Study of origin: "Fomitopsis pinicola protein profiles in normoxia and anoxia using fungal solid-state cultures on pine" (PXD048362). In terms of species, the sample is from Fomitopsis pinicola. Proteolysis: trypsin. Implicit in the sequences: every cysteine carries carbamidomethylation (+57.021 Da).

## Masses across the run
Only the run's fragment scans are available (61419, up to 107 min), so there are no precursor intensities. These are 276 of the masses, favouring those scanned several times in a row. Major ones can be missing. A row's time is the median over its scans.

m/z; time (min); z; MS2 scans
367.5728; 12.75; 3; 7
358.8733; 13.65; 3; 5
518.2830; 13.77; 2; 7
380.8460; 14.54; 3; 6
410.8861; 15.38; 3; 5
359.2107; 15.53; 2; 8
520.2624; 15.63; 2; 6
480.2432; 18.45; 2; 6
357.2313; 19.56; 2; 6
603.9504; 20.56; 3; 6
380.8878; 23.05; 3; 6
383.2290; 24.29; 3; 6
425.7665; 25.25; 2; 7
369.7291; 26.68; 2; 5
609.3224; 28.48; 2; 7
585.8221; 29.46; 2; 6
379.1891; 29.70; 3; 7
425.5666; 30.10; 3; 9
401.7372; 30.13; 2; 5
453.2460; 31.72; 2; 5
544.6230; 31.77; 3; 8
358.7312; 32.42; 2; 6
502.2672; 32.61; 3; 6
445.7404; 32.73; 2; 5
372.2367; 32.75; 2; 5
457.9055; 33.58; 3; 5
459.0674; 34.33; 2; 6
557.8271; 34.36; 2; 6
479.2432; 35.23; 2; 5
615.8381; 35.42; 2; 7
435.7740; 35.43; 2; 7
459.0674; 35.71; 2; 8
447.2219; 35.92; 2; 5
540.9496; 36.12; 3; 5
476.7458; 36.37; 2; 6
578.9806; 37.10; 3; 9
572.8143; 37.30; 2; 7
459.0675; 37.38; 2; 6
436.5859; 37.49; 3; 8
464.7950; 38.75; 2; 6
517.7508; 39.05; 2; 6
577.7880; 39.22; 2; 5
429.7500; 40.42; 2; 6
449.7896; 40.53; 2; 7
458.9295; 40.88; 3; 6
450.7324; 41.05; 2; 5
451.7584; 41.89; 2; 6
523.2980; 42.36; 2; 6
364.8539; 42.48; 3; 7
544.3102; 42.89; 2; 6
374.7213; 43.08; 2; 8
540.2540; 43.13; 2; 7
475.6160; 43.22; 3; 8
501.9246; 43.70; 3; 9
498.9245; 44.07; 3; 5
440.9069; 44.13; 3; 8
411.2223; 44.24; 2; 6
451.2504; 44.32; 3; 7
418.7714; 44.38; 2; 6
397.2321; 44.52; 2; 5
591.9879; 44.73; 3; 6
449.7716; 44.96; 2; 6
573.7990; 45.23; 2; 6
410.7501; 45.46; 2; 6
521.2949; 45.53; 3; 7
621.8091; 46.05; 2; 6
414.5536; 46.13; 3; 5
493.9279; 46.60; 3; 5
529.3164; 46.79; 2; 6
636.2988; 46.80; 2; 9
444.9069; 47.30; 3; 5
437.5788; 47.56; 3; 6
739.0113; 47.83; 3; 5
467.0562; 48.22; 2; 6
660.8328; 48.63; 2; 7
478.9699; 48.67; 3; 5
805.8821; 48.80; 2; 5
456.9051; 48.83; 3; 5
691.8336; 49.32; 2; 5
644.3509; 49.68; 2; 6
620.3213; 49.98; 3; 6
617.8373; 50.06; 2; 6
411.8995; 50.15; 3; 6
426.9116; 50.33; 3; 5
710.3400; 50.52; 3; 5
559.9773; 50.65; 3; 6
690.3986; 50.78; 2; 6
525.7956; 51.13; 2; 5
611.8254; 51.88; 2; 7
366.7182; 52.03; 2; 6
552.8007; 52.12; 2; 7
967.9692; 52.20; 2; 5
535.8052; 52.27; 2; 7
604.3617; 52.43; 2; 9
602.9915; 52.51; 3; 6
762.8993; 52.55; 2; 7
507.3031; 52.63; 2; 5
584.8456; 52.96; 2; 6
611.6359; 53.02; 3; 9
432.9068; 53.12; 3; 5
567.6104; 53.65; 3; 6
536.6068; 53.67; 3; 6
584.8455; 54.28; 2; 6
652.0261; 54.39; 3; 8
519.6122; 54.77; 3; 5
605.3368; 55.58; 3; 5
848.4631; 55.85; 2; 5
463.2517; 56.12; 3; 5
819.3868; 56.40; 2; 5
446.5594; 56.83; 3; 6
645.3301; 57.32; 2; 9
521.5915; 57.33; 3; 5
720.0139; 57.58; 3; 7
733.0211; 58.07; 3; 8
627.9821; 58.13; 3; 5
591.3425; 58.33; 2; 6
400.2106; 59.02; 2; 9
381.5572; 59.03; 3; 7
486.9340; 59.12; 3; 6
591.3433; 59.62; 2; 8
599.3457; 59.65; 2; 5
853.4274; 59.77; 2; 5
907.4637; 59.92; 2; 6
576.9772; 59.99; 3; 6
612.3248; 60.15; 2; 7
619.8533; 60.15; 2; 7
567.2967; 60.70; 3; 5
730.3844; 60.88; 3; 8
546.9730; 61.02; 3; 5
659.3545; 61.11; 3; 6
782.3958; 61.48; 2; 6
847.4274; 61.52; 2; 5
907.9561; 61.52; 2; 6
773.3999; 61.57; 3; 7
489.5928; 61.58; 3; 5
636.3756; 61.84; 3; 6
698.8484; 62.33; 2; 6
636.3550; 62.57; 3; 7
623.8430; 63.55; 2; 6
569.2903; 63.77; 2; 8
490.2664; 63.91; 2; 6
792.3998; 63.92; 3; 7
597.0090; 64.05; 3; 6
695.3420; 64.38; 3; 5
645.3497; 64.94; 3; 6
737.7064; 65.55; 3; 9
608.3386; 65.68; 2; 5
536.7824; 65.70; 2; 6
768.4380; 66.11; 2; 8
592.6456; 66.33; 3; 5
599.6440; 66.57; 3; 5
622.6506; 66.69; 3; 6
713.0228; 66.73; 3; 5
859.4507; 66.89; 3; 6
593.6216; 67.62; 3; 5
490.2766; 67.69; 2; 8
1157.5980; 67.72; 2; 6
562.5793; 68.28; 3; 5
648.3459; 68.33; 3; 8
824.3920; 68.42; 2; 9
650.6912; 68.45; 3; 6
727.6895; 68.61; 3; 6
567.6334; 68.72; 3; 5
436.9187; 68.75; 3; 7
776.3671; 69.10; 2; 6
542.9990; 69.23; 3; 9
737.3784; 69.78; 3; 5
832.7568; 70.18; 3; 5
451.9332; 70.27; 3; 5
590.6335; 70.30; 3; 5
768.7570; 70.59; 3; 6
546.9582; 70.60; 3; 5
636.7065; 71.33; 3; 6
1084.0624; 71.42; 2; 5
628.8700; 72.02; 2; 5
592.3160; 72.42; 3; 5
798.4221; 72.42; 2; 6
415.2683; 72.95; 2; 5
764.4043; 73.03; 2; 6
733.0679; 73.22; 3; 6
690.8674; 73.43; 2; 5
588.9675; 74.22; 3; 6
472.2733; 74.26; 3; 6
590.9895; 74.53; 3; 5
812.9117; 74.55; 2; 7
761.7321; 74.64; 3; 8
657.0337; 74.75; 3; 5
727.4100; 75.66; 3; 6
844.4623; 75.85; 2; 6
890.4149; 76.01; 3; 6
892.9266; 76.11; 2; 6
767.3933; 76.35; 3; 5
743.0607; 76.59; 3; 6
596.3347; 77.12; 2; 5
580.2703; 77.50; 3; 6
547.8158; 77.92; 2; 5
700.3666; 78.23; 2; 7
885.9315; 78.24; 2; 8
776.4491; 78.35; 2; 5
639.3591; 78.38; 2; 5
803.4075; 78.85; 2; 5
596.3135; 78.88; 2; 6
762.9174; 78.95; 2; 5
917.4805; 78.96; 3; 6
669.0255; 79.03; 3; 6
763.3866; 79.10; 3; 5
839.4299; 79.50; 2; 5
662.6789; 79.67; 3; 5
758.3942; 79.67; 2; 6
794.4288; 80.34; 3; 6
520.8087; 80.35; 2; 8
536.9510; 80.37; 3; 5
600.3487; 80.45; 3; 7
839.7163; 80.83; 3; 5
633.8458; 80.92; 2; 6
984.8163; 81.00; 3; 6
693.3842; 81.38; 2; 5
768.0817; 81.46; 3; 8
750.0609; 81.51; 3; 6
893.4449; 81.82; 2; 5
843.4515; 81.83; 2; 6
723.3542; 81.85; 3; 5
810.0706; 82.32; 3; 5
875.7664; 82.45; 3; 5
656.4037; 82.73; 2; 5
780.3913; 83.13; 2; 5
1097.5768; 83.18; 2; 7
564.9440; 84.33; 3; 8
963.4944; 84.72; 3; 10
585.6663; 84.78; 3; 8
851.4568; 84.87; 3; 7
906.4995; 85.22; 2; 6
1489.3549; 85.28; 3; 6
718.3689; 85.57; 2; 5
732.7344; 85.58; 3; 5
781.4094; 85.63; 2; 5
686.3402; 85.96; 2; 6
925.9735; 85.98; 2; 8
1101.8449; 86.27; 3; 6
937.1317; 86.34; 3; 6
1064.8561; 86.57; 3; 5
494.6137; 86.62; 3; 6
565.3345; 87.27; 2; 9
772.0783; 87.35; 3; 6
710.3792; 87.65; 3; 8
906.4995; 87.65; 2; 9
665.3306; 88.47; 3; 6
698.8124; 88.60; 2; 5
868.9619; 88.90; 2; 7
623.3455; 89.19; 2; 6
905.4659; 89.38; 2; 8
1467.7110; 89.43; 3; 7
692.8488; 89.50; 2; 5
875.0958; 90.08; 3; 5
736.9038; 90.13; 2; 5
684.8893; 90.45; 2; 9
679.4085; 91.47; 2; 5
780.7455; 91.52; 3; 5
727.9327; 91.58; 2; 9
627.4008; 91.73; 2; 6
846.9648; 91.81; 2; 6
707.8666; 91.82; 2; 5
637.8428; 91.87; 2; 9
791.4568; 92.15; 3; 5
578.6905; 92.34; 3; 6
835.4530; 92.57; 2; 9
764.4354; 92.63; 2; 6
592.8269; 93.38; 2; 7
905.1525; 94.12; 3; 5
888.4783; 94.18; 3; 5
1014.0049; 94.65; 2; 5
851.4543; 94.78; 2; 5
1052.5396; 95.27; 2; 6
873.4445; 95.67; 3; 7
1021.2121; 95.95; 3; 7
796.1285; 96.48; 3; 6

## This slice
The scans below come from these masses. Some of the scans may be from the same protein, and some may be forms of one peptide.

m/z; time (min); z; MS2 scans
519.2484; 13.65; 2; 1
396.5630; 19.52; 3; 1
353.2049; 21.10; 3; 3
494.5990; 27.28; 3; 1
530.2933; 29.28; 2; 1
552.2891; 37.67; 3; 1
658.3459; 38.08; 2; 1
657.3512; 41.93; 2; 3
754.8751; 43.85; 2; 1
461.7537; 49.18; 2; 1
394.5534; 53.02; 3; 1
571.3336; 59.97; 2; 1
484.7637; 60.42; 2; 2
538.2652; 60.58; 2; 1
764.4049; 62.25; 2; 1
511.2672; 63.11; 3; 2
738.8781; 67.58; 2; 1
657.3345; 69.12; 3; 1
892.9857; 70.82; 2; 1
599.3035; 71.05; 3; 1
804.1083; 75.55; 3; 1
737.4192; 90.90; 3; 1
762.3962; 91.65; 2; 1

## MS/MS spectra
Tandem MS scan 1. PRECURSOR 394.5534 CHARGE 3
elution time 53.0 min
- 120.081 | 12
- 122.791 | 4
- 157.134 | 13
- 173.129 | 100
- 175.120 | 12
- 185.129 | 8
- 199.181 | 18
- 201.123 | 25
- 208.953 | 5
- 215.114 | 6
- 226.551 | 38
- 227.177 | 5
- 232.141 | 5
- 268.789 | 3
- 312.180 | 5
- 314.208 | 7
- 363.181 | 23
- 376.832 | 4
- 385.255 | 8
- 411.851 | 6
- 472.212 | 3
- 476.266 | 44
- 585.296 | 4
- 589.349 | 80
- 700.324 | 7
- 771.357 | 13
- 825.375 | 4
Leading candidate: LLALADLCHR, high
Labelled peaks: [(175.120, "y1"), (312.180, "y2"), (472.212, "y3"), (585.296, "y4"), (700.324, "y5"), (771.357, "y6"), (227.177, "b2"), (199.181, "a2")]
Apparently also in the isolation window: SLLIMGR (2+), giving b2 201.123, y2 232.141, b3 314.208, y3 363.181, y4 476.266, y5 589.349

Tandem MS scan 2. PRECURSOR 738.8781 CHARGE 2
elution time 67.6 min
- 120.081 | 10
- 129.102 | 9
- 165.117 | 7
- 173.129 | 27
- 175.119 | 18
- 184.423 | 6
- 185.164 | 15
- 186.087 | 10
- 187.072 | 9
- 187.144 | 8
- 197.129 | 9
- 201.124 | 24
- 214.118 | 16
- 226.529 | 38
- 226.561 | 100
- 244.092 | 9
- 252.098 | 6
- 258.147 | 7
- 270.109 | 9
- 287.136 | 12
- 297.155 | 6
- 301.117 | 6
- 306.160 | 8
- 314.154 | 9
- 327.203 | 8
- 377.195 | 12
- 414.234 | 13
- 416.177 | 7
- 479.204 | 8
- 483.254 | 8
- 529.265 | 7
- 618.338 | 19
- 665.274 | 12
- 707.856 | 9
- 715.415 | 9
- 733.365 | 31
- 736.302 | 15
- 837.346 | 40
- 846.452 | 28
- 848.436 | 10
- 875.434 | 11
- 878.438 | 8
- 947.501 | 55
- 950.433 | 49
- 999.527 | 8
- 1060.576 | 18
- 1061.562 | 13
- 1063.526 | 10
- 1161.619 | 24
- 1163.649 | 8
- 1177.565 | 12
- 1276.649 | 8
Leading candidate: SIVNILTAGECSGR, very high
Labelled peaks: [(175.119, "y1"), (479.204, "y4"), (665.274, "y6"), (736.302, "y7"), (837.346, "y8"), (950.433, "y9"), (1063.526, "y10"), (1177.565, "y11"), (1276.649, "y12"), (201.124, "b2"), (414.234, "b4"), (173.129, "a2"), (327.203, "internal IVN")]
Apparently also in the isolation window: AGGETLTLDQLAMR (2+), giving b3 186.087, y2 306.160, y3 377.195, b5 416.177, b6 529.265, y5 618.338, y6 733.365, y7 846.452, y8 947.501

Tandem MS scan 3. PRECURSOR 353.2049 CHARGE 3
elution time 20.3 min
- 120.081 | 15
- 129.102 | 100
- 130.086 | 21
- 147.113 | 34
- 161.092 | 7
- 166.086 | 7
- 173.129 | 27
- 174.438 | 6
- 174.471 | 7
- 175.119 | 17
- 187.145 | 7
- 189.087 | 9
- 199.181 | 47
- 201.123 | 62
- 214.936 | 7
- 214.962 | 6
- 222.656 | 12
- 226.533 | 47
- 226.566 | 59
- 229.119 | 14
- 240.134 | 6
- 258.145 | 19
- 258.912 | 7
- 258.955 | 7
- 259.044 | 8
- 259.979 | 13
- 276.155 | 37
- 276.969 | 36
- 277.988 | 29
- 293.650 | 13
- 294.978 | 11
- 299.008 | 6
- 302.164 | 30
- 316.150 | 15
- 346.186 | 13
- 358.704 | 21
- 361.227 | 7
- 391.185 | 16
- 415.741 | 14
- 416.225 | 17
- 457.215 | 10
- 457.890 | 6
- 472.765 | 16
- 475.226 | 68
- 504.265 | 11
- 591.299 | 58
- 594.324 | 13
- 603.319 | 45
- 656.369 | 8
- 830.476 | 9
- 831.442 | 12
Leading candidate: IIDLKENGR, very high
Labelled peaks: [(175.119, "y1"), (346.186, "y3"), (475.226, "y4"), (603.319, "y5"), (302.164, "y5^2"), (358.704, "y6^2"), (831.442, "y7"), (416.225, "y7^2"), (472.765, "y8^2"), (457.215, "y4-H2O"), (293.650, "y5-NH3^2"), (199.181, "a2")]

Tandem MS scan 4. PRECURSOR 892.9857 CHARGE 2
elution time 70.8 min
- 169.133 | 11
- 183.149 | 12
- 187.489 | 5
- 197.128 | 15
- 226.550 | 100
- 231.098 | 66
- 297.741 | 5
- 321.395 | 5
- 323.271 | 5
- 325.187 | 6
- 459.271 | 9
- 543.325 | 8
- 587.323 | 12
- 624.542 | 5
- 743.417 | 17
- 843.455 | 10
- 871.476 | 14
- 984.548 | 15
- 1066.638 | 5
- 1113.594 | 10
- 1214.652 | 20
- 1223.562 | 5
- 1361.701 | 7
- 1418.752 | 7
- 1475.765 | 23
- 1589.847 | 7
Leading candidate: VPLGGFTELQGVQGVQR, very high
Labelled peaks: [(459.271, "y4"), (587.323, "y5"), (743.417, "y7"), (871.476, "y8"), (984.548, "y9"), (1113.594, "y10"), (1214.652, "y11"), (1361.701, "y12"), (1418.752, "y13"), (1475.765, "y14"), (843.455, "y16^2"), (197.128, "b2"), (169.133, "a2"), (231.098, "internal TE"), (325.187, "internal PLGG")]

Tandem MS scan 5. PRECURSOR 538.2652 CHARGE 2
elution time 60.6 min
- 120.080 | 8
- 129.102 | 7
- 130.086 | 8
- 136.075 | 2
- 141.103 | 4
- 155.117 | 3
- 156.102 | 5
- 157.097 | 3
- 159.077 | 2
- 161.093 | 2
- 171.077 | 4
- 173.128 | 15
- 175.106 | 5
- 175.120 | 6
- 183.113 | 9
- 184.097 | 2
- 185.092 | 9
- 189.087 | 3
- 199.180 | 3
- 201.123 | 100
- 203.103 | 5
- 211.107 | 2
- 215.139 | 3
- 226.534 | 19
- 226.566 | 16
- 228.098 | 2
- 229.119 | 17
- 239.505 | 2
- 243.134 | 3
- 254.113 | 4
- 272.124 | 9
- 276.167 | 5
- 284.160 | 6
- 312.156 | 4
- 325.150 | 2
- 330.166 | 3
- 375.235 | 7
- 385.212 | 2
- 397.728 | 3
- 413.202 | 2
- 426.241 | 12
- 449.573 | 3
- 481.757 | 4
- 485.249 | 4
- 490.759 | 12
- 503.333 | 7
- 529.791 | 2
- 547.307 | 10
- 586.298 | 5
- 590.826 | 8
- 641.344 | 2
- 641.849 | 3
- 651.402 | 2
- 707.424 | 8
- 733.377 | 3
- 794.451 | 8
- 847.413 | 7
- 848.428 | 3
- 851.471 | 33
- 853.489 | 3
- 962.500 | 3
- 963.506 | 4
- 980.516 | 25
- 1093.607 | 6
Leading candidate: EVNFTFYR, very high
Labelled peaks: [(175.120, "y1"), (485.249, "y3"), (586.298, "y4"), (733.377, "y5"), (847.413, "y6"), (229.119, "b2"), (211.107, "b2-H2O"), (325.150, "b3-H2O"), (201.123, "a2"), (120.080, "imm. F"), (136.075, "imm. Y")]
Apparently also in the isolation window: DLTTSLEGSGFKVTR (3+), giving y2 276.167, b3 330.166, y3 375.235, y4 503.333, y6 707.424, y7 794.451, y8 851.471, y9 980.516, y10 1093.607

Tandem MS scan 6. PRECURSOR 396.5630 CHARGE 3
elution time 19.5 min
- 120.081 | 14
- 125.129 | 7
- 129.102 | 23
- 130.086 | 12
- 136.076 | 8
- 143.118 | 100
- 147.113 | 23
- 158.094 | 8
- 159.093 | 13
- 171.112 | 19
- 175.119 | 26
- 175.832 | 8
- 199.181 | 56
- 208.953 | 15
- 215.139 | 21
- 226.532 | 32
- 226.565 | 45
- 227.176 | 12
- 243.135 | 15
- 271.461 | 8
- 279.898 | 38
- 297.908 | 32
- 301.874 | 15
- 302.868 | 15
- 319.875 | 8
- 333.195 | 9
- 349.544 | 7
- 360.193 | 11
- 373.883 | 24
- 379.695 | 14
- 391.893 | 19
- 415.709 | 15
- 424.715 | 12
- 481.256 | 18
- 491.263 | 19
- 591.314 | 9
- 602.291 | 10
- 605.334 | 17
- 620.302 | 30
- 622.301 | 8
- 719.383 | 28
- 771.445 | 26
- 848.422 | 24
Leading candidate: LLLENSTNRK, very high
Labelled peaks: [(147.113, "y1"), (605.334, "y5"), (719.383, "y6"), (360.193, "y6^2"), (848.422, "y7"), (424.715, "y7^2"), (481.256, "y8^2"), (227.176, "b2"), (129.102, "y1-H2O"), (130.086, "y1-NH3"), (415.709, "y7-H2O^2"), (199.181, "a2")]

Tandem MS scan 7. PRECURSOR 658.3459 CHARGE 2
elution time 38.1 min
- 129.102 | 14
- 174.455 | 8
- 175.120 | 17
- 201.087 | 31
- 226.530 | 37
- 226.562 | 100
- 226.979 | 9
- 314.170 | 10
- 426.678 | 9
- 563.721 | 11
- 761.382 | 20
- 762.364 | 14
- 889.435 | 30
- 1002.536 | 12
Leading candidate: AEILQQESIER, very high
Labelled peaks: [(175.120, "y1"), (761.382, "y6"), (889.435, "y7"), (1002.536, "y8"), (201.087, "b2"), (314.170, "b3")]

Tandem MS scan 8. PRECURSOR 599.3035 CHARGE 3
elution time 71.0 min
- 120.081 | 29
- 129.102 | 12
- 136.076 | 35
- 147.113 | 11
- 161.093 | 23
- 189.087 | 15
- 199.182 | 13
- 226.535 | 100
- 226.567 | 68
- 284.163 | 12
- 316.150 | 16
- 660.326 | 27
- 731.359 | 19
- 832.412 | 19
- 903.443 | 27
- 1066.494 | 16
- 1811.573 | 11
Leading candidate: TSLLSDIYATAGYAHGR, high
Labelled peaks: [(660.326, "y6"), (731.359, "y7"), (832.412, "y8"), (903.443, "y9"), (1066.494, "y10"), (189.087, "b2"), (284.163, "b3-H2O"), (161.093, "a2"), (316.150, "internal LSD"), (136.076, "imm. Y")]

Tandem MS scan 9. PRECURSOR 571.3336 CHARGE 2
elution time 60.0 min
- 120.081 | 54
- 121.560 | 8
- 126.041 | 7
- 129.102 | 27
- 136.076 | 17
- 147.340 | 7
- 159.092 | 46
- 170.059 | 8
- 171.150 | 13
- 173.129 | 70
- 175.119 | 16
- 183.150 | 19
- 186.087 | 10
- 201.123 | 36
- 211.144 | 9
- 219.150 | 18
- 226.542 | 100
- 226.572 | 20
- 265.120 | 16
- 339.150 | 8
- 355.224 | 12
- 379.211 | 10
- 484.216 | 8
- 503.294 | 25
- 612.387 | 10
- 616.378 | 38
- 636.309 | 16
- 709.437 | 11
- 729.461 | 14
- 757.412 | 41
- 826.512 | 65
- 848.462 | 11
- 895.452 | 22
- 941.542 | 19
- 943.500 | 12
Leading candidate: SLDPLLTVQR, very high
Labelled peaks: [(175.119, "y1"), (503.294, "y4"), (616.378, "y5"), (729.461, "y6"), (826.512, "y7"), (941.542, "y8"), (201.123, "b2"), (173.129, "a2")]

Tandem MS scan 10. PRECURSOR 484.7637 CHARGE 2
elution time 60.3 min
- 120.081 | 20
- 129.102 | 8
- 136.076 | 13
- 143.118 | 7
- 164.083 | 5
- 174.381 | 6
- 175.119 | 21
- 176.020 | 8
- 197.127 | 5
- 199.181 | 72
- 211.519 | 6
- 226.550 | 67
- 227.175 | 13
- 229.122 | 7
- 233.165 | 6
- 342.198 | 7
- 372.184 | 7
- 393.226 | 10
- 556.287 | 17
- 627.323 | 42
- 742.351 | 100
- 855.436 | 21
Leading candidate: LLDAYFAR, very high
Labelled peaks: [(175.119, "y1"), (393.226, "y3"), (556.287, "y4"), (627.323, "y5"), (742.351, "y6"), (855.436, "y7"), (227.175, "b2"), (199.181, "a2"), (120.081, "imm. F"), (136.076, "imm. Y")]

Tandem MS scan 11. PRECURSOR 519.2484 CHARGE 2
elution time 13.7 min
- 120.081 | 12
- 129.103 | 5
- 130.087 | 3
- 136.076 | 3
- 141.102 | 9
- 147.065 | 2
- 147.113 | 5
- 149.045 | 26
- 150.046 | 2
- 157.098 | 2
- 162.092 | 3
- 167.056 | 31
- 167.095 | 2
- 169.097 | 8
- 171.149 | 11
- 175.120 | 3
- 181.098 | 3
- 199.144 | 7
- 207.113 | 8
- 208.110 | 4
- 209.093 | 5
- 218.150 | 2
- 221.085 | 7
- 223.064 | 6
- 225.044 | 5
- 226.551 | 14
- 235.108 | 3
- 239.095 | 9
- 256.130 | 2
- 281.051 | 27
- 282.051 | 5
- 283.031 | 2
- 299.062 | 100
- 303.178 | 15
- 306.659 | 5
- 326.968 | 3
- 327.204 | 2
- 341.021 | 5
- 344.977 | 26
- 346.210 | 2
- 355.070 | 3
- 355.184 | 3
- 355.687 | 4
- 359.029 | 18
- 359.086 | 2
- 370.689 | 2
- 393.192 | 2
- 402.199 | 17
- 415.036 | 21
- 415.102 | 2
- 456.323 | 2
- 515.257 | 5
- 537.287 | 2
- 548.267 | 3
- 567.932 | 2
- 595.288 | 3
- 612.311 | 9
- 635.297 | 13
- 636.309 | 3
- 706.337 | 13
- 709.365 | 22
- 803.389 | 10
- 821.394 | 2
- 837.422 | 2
Leading candidate: FSPASSDQAK, very high
Labelled peaks: [(147.113, "y1"), (218.150, "y2"), (346.210, "y3"), (548.267, "y5"), (635.297, "y6"), (706.337, "y7"), (803.389, "y8"), (402.199, "y8^2"), (235.108, "b2"), (129.103, "y1-H2O"), (130.087, "y1-NH3"), (393.192, "y8-H2O^2"), (207.113, "a2"), (120.081, "imm. F")]
Apparently also in the isolation window: VVQPPPDQR (2+), giving y1 175.120, b2 199.144, y2 303.178, b3 327.204, y4 515.257, y5 612.311, y6 709.365, y7 837.422

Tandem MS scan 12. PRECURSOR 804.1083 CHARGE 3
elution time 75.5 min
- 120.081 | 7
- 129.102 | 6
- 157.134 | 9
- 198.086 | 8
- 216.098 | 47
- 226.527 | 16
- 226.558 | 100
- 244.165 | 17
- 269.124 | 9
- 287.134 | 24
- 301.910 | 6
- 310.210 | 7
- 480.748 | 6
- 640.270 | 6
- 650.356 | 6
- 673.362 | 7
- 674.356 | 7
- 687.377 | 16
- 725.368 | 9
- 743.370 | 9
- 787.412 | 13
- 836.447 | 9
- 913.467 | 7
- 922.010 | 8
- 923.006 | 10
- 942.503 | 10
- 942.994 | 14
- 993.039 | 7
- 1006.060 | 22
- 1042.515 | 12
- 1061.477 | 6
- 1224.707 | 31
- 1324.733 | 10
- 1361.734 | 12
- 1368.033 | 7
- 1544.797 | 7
Leading candidate: NTALPAPDVAVHPLLVDPSSVAAR, high
Labelled peaks: [(687.377, "y7"), (1224.707, "y12"), (1361.734, "y13"), (922.010, "y18^2"), (1006.060, "y20^2"), (216.098, "b2"), (287.134, "b3"), (198.086, "b2-H2O"), (269.124, "b3-H2O")]

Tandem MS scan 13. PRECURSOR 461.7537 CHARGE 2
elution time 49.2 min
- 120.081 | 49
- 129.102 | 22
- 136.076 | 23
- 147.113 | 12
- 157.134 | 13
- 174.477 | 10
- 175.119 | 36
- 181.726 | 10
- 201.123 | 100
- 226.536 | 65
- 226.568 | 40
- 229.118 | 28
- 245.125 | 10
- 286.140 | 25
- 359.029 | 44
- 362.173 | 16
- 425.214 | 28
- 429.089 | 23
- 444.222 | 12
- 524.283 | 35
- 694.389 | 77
Leading candidate: DLGIVYSR, very high
Labelled peaks: [(175.119, "y1"), (425.214, "y3"), (524.283, "y4"), (694.389, "y6"), (229.118, "b2"), (286.140, "b3"), (245.125, "y2-NH3"), (201.123, "a2"), (136.076, "imm. Y")]

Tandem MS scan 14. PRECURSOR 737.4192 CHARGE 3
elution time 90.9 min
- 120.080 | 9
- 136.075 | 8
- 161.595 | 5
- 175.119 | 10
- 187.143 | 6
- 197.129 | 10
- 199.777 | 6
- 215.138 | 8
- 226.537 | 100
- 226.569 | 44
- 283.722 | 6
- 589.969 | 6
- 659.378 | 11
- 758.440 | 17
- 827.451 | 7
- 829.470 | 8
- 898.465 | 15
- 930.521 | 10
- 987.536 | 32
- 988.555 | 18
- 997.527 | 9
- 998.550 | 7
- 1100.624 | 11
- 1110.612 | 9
Leading candidate: VLQDKENAVLIGTAVEELIR, high
Labelled peaks: [(175.119, "y1"), (659.378, "y5"), (758.440, "y6"), (829.470, "y7"), (930.521, "y8"), (987.536, "y9"), (1100.624, "y10"), (898.465, "b8"), (997.527, "b9"), (1110.612, "b10")]

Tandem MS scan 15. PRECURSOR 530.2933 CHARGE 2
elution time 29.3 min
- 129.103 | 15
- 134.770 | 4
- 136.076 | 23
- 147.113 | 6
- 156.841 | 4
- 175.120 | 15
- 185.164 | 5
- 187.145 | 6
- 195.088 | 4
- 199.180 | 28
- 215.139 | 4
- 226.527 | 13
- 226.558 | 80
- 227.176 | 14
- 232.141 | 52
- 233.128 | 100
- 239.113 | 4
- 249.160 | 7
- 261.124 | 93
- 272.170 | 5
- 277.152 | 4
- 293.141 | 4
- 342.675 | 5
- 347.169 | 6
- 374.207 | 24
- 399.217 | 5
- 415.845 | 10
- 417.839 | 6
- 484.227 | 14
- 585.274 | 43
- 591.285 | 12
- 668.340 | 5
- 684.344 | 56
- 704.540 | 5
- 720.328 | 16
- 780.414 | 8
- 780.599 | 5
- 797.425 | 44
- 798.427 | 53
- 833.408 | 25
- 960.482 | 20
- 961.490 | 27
Relative to scan 6, the neutral mass is about 128.10 Da lighter. The peaks in common include that scan's b2. Moved by the same mass: that scan's y6 to 591.285 (y5 here), y7 to 720.328 (y6 here).
Leading candidate: LLLENSTNR, high
Labelled peaks: [(175.120, "y1"), (591.285, "y5"), (720.328, "y6"), (833.408, "y7"), (227.176, "b2"), (199.180, "a2")]

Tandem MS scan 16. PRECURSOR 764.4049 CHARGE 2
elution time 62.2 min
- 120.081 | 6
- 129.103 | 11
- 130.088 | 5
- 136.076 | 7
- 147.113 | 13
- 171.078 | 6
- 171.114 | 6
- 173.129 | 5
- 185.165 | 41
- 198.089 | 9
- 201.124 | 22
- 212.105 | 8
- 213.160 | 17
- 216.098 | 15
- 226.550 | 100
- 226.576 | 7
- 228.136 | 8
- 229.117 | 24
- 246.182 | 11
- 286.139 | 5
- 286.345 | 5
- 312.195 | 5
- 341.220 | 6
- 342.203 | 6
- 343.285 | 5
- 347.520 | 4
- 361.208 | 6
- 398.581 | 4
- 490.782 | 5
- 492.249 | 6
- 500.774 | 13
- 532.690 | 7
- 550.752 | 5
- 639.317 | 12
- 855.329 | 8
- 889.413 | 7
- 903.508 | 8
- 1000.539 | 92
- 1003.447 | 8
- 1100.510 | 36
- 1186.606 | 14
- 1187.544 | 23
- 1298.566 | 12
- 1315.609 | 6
Leading candidate: DILGEPGSLTTTAPR, low
Labelled peaks: [(1000.539, "y10"), (500.774, "y10^2"), (1186.606, "y12"), (229.117, "b2"), (342.203, "b3"), (201.124, "a2")]

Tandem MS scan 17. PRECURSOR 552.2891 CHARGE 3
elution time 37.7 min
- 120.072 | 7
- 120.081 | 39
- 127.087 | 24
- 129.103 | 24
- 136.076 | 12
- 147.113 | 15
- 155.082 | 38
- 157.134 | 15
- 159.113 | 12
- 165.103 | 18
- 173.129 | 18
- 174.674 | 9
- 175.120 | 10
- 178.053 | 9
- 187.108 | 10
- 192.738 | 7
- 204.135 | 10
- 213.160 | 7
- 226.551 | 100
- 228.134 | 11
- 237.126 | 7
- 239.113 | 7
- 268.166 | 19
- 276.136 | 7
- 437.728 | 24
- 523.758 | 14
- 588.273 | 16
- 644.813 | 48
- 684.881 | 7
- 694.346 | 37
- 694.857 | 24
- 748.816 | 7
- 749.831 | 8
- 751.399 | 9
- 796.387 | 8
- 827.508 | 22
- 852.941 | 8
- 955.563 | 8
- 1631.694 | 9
Leading candidate: IPGVYSNLVTFMEGK, low
Labelled peaks: [(147.113, "y1"), (204.135, "y2"), (644.813, "y11^2"), (694.346, "y12^2"), (268.166, "b3"), (129.103, "y1-H2O"), (187.108, "y2-NH3"), (120.081, "imm. F"), (136.076, "imm. Y")]

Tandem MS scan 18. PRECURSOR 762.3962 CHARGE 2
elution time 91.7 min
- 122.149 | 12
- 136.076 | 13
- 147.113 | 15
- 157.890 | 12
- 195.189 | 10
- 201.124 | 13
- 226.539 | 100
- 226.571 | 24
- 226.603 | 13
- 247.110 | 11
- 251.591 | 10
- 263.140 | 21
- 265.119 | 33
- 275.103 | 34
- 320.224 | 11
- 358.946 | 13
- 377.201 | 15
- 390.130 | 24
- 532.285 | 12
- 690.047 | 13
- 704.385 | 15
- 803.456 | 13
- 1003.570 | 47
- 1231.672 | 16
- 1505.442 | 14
Leading candidate: EYDISLVDLVTEK, very high
Labelled peaks: [(147.113, "y1"), (377.201, "y3"), (704.385, "y6"), (803.456, "y7"), (1003.570, "y9"), (1231.672, "y11"), (275.103, "b2-H2O"), (390.130, "b3-H2O"), (265.119, "a2"), (201.124, "internal IS"), (136.076, "imm. Y")]

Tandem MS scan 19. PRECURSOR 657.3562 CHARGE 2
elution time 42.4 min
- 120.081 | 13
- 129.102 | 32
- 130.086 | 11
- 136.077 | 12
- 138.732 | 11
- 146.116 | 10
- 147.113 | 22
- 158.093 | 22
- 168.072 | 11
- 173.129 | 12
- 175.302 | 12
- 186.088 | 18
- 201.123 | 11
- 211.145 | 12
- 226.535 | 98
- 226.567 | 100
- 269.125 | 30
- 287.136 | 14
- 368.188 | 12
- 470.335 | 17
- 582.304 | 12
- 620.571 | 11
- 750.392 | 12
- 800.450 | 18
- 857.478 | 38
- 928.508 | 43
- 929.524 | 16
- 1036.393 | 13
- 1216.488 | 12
Leading candidate: NATVAGPGGELSIK, high
Labelled peaks: [(147.113, "y1"), (800.450, "y8"), (857.478, "y9"), (928.508, "y10"), (186.088, "b2"), (287.136, "b3"), (129.102, "y1-H2O"), (130.086, "y1-NH3"), (269.125, "b3-H2O"), (368.188, "b4-H2O"), (158.093, "a2")]

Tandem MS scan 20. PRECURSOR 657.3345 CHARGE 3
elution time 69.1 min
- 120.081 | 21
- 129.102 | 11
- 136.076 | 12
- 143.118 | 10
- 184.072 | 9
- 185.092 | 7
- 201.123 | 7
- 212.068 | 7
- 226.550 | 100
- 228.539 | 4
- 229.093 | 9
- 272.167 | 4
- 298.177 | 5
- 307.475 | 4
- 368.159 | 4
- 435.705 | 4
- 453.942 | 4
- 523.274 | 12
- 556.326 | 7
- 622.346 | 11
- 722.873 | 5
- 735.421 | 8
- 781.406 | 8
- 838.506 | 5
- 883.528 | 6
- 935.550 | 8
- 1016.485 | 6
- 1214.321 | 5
Leading candidate: NNPSLMSGSFSLLVHNPR, high
Labelled peaks: [(272.167, "y2"), (523.274, "y4"), (622.346, "y5"), (735.421, "y6"), (935.550, "y8"), (722.873, "y13^2"), (229.093, "b2"), (212.068, "b2-NH3"), (298.177, "internal PSL"), (120.081, "imm. F")]

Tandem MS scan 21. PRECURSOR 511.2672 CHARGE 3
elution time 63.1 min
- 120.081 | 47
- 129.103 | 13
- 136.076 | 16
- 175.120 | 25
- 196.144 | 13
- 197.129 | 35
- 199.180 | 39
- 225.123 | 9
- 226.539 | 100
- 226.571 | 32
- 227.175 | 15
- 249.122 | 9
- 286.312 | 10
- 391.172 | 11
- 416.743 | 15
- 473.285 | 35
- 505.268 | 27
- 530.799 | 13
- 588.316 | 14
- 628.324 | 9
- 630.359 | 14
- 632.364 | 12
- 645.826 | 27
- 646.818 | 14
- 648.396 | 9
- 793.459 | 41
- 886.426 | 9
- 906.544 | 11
Leading candidate: QLDDDLSIFGRPR, very high
Labelled peaks: [(175.120, "y1"), (632.364, "y5"), (416.743, "y7^2"), (473.285, "y8^2"), (530.799, "y9^2"), (588.316, "y10^2"), (645.826, "y11^2"), (225.123, "b2-NH3"), (505.268, "precursor-H2O^3"), (120.081, "imm. F")]

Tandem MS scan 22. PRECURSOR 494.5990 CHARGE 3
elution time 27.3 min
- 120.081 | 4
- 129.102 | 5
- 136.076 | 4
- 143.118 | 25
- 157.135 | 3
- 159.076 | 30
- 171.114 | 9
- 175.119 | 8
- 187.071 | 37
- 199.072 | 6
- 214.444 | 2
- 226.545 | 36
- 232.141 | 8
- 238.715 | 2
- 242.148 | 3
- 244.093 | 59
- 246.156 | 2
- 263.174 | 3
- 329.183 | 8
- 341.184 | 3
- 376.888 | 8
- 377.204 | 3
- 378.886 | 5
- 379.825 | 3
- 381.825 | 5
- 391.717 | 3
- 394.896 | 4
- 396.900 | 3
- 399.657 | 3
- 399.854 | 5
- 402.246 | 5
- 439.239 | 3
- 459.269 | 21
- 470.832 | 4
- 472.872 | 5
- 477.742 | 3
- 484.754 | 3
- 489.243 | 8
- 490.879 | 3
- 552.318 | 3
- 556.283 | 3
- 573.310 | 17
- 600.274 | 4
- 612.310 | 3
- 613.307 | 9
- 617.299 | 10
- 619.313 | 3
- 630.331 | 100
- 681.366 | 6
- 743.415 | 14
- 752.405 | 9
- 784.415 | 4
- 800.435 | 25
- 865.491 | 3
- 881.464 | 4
Leading candidate: GRPQLEALQNEAR, high
Labelled peaks: [(175.119, "y1"), (246.156, "y2"), (489.243, "y4"), (617.299, "y5"), (439.239, "b4"), (552.318, "b5"), (681.366, "b6"), (341.184, "b6^2"), (752.405, "b7"), (865.491, "b8"), (600.274, "y5-NH3")]
Apparently also in the isolation window: DAGLGNGGLGR (2+), giving b2 187.071, y2 232.141, b3 244.093, y4 402.246, y5 459.269, y6 573.310, y7 630.331, y8 743.415, y9 800.435

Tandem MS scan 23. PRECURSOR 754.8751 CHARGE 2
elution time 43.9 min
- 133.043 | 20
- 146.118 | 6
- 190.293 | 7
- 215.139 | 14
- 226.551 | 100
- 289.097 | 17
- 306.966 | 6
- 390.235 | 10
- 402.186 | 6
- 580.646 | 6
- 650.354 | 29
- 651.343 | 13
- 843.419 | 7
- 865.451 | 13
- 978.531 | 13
Leading candidate: ELCQLSQPYGSVK, high
Labelled peaks: [(390.235, "y4"), (650.354, "y6"), (865.451, "y8"), (978.531, "y9"), (215.139, "a2"), (133.043, "imm. C(cam)")]

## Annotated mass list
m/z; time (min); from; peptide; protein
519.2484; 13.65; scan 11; FSPASSDQAK; HECT-type E3 ubiquitin transferase (S8EIH5)
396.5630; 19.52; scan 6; LLLENSTNRK; HECT-type E3 ubiquitin transferase (S8EIH5)
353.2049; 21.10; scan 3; IIDLKENGR; HECT-type E3 ubiquitin transferase (S8EIH5)
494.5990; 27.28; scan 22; GRPQLEALQNEAR; HECT-type E3 ubiquitin transferase (S8EIH5)
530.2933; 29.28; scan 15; LLLENSTNR; HECT-type E3 ubiquitin transferase (S8EIH5)
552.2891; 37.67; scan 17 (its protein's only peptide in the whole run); IPGVYSNLVTFMEGK (uncertain); Cytochrome P450 (S8E8T7), if the peptide is right (rests on one peptide)
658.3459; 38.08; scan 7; AEILQQESIER; HECT-type E3 ubiquitin transferase (S8EIH5)
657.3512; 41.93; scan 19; NATVAGPGGELSIK; Sin3 associated polypeptide p18 (S8FRC0)
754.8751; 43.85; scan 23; ELCQLSQPYGSVK; HECT-type E3 ubiquitin transferase (S8EIH5)
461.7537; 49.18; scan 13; DLGIVYSR; Sin3 associated polypeptide p18 (S8FRC0)
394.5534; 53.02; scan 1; LLALADLCHR; HECT-type E3 ubiquitin transferase (S8EIH5)
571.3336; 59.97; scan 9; SLDPLLTVQR; HECT-type E3 ubiquitin transferase (S8EIH5)
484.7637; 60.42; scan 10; LLDAYFAR; HECT-type E3 ubiquitin transferase (S8EIH5)
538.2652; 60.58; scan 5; EVNFTFYR; HECT-type E3 ubiquitin transferase (S8EIH5)
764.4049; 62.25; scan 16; DILGEPGSLTTTAPR (uncertain); Sin3 associated polypeptide p18 (S8FRC0), if the peptide is right
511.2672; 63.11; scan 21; QLDDDLSIFGRPR; HECT-type E3 ubiquitin transferase (S8EIH5)
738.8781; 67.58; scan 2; SIVNILTAGECSGR; HECT-type E3 ubiquitin transferase (S8EIH5)
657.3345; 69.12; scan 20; NNPSLMSGSFSLLVHNPR; HECT-type E3 ubiquitin transferase (S8EIH5)
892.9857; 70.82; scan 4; VPLGGFTELQGVQGVQR; HECT-type E3 ubiquitin transferase (S8EIH5)
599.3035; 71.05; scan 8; TSLLSDIYATAGYAHGR; HECT-type E3 ubiquitin transferase (S8EIH5)
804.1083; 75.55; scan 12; NTALPAPDVAVHPLLVDPSSVAAR; HECT-type E3 ubiquitin transferase (S8EIH5)
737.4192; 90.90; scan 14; VLQDKENAVLIGTAVEELIR; HECT-type E3 ubiquitin transferase (S8EIH5)
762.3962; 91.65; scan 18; EYDISLVDLVTEK; HECT-type E3 ubiquitin transferase (S8EIH5)

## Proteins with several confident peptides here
- Scans 1, 2, 3, 4, 5, 6, 7, 8, 9, 10, 11, 12, 14, 15, 18, 20, 21, 22 and 23: 19 peptides of HECT-type E3 ubiquitin transferase (FOMPIDRAFT_1045646, S8EIH5, Fomitopsis schrenkii). These scans cover residues 97-106, 169-202, 661-680, 914-930, 1716-1728, 1971-1980, 2301-2337, 2434-2443, 2659-2669, 3049-3062, 3126-3135, 3267-3284, 3419-3426, 3480-3488 and 3600-3616 of its 3668 residues.
- Scans 13 and 19: 2 peptides of Sin3 associated polypeptide p18 (FOMPIDRAFT_1030248, S8FRC0, Fomitopsis schrenkii). These scans cover residues 101-108 and 159-172 of its 285 residues. Scan 16 may belong here too.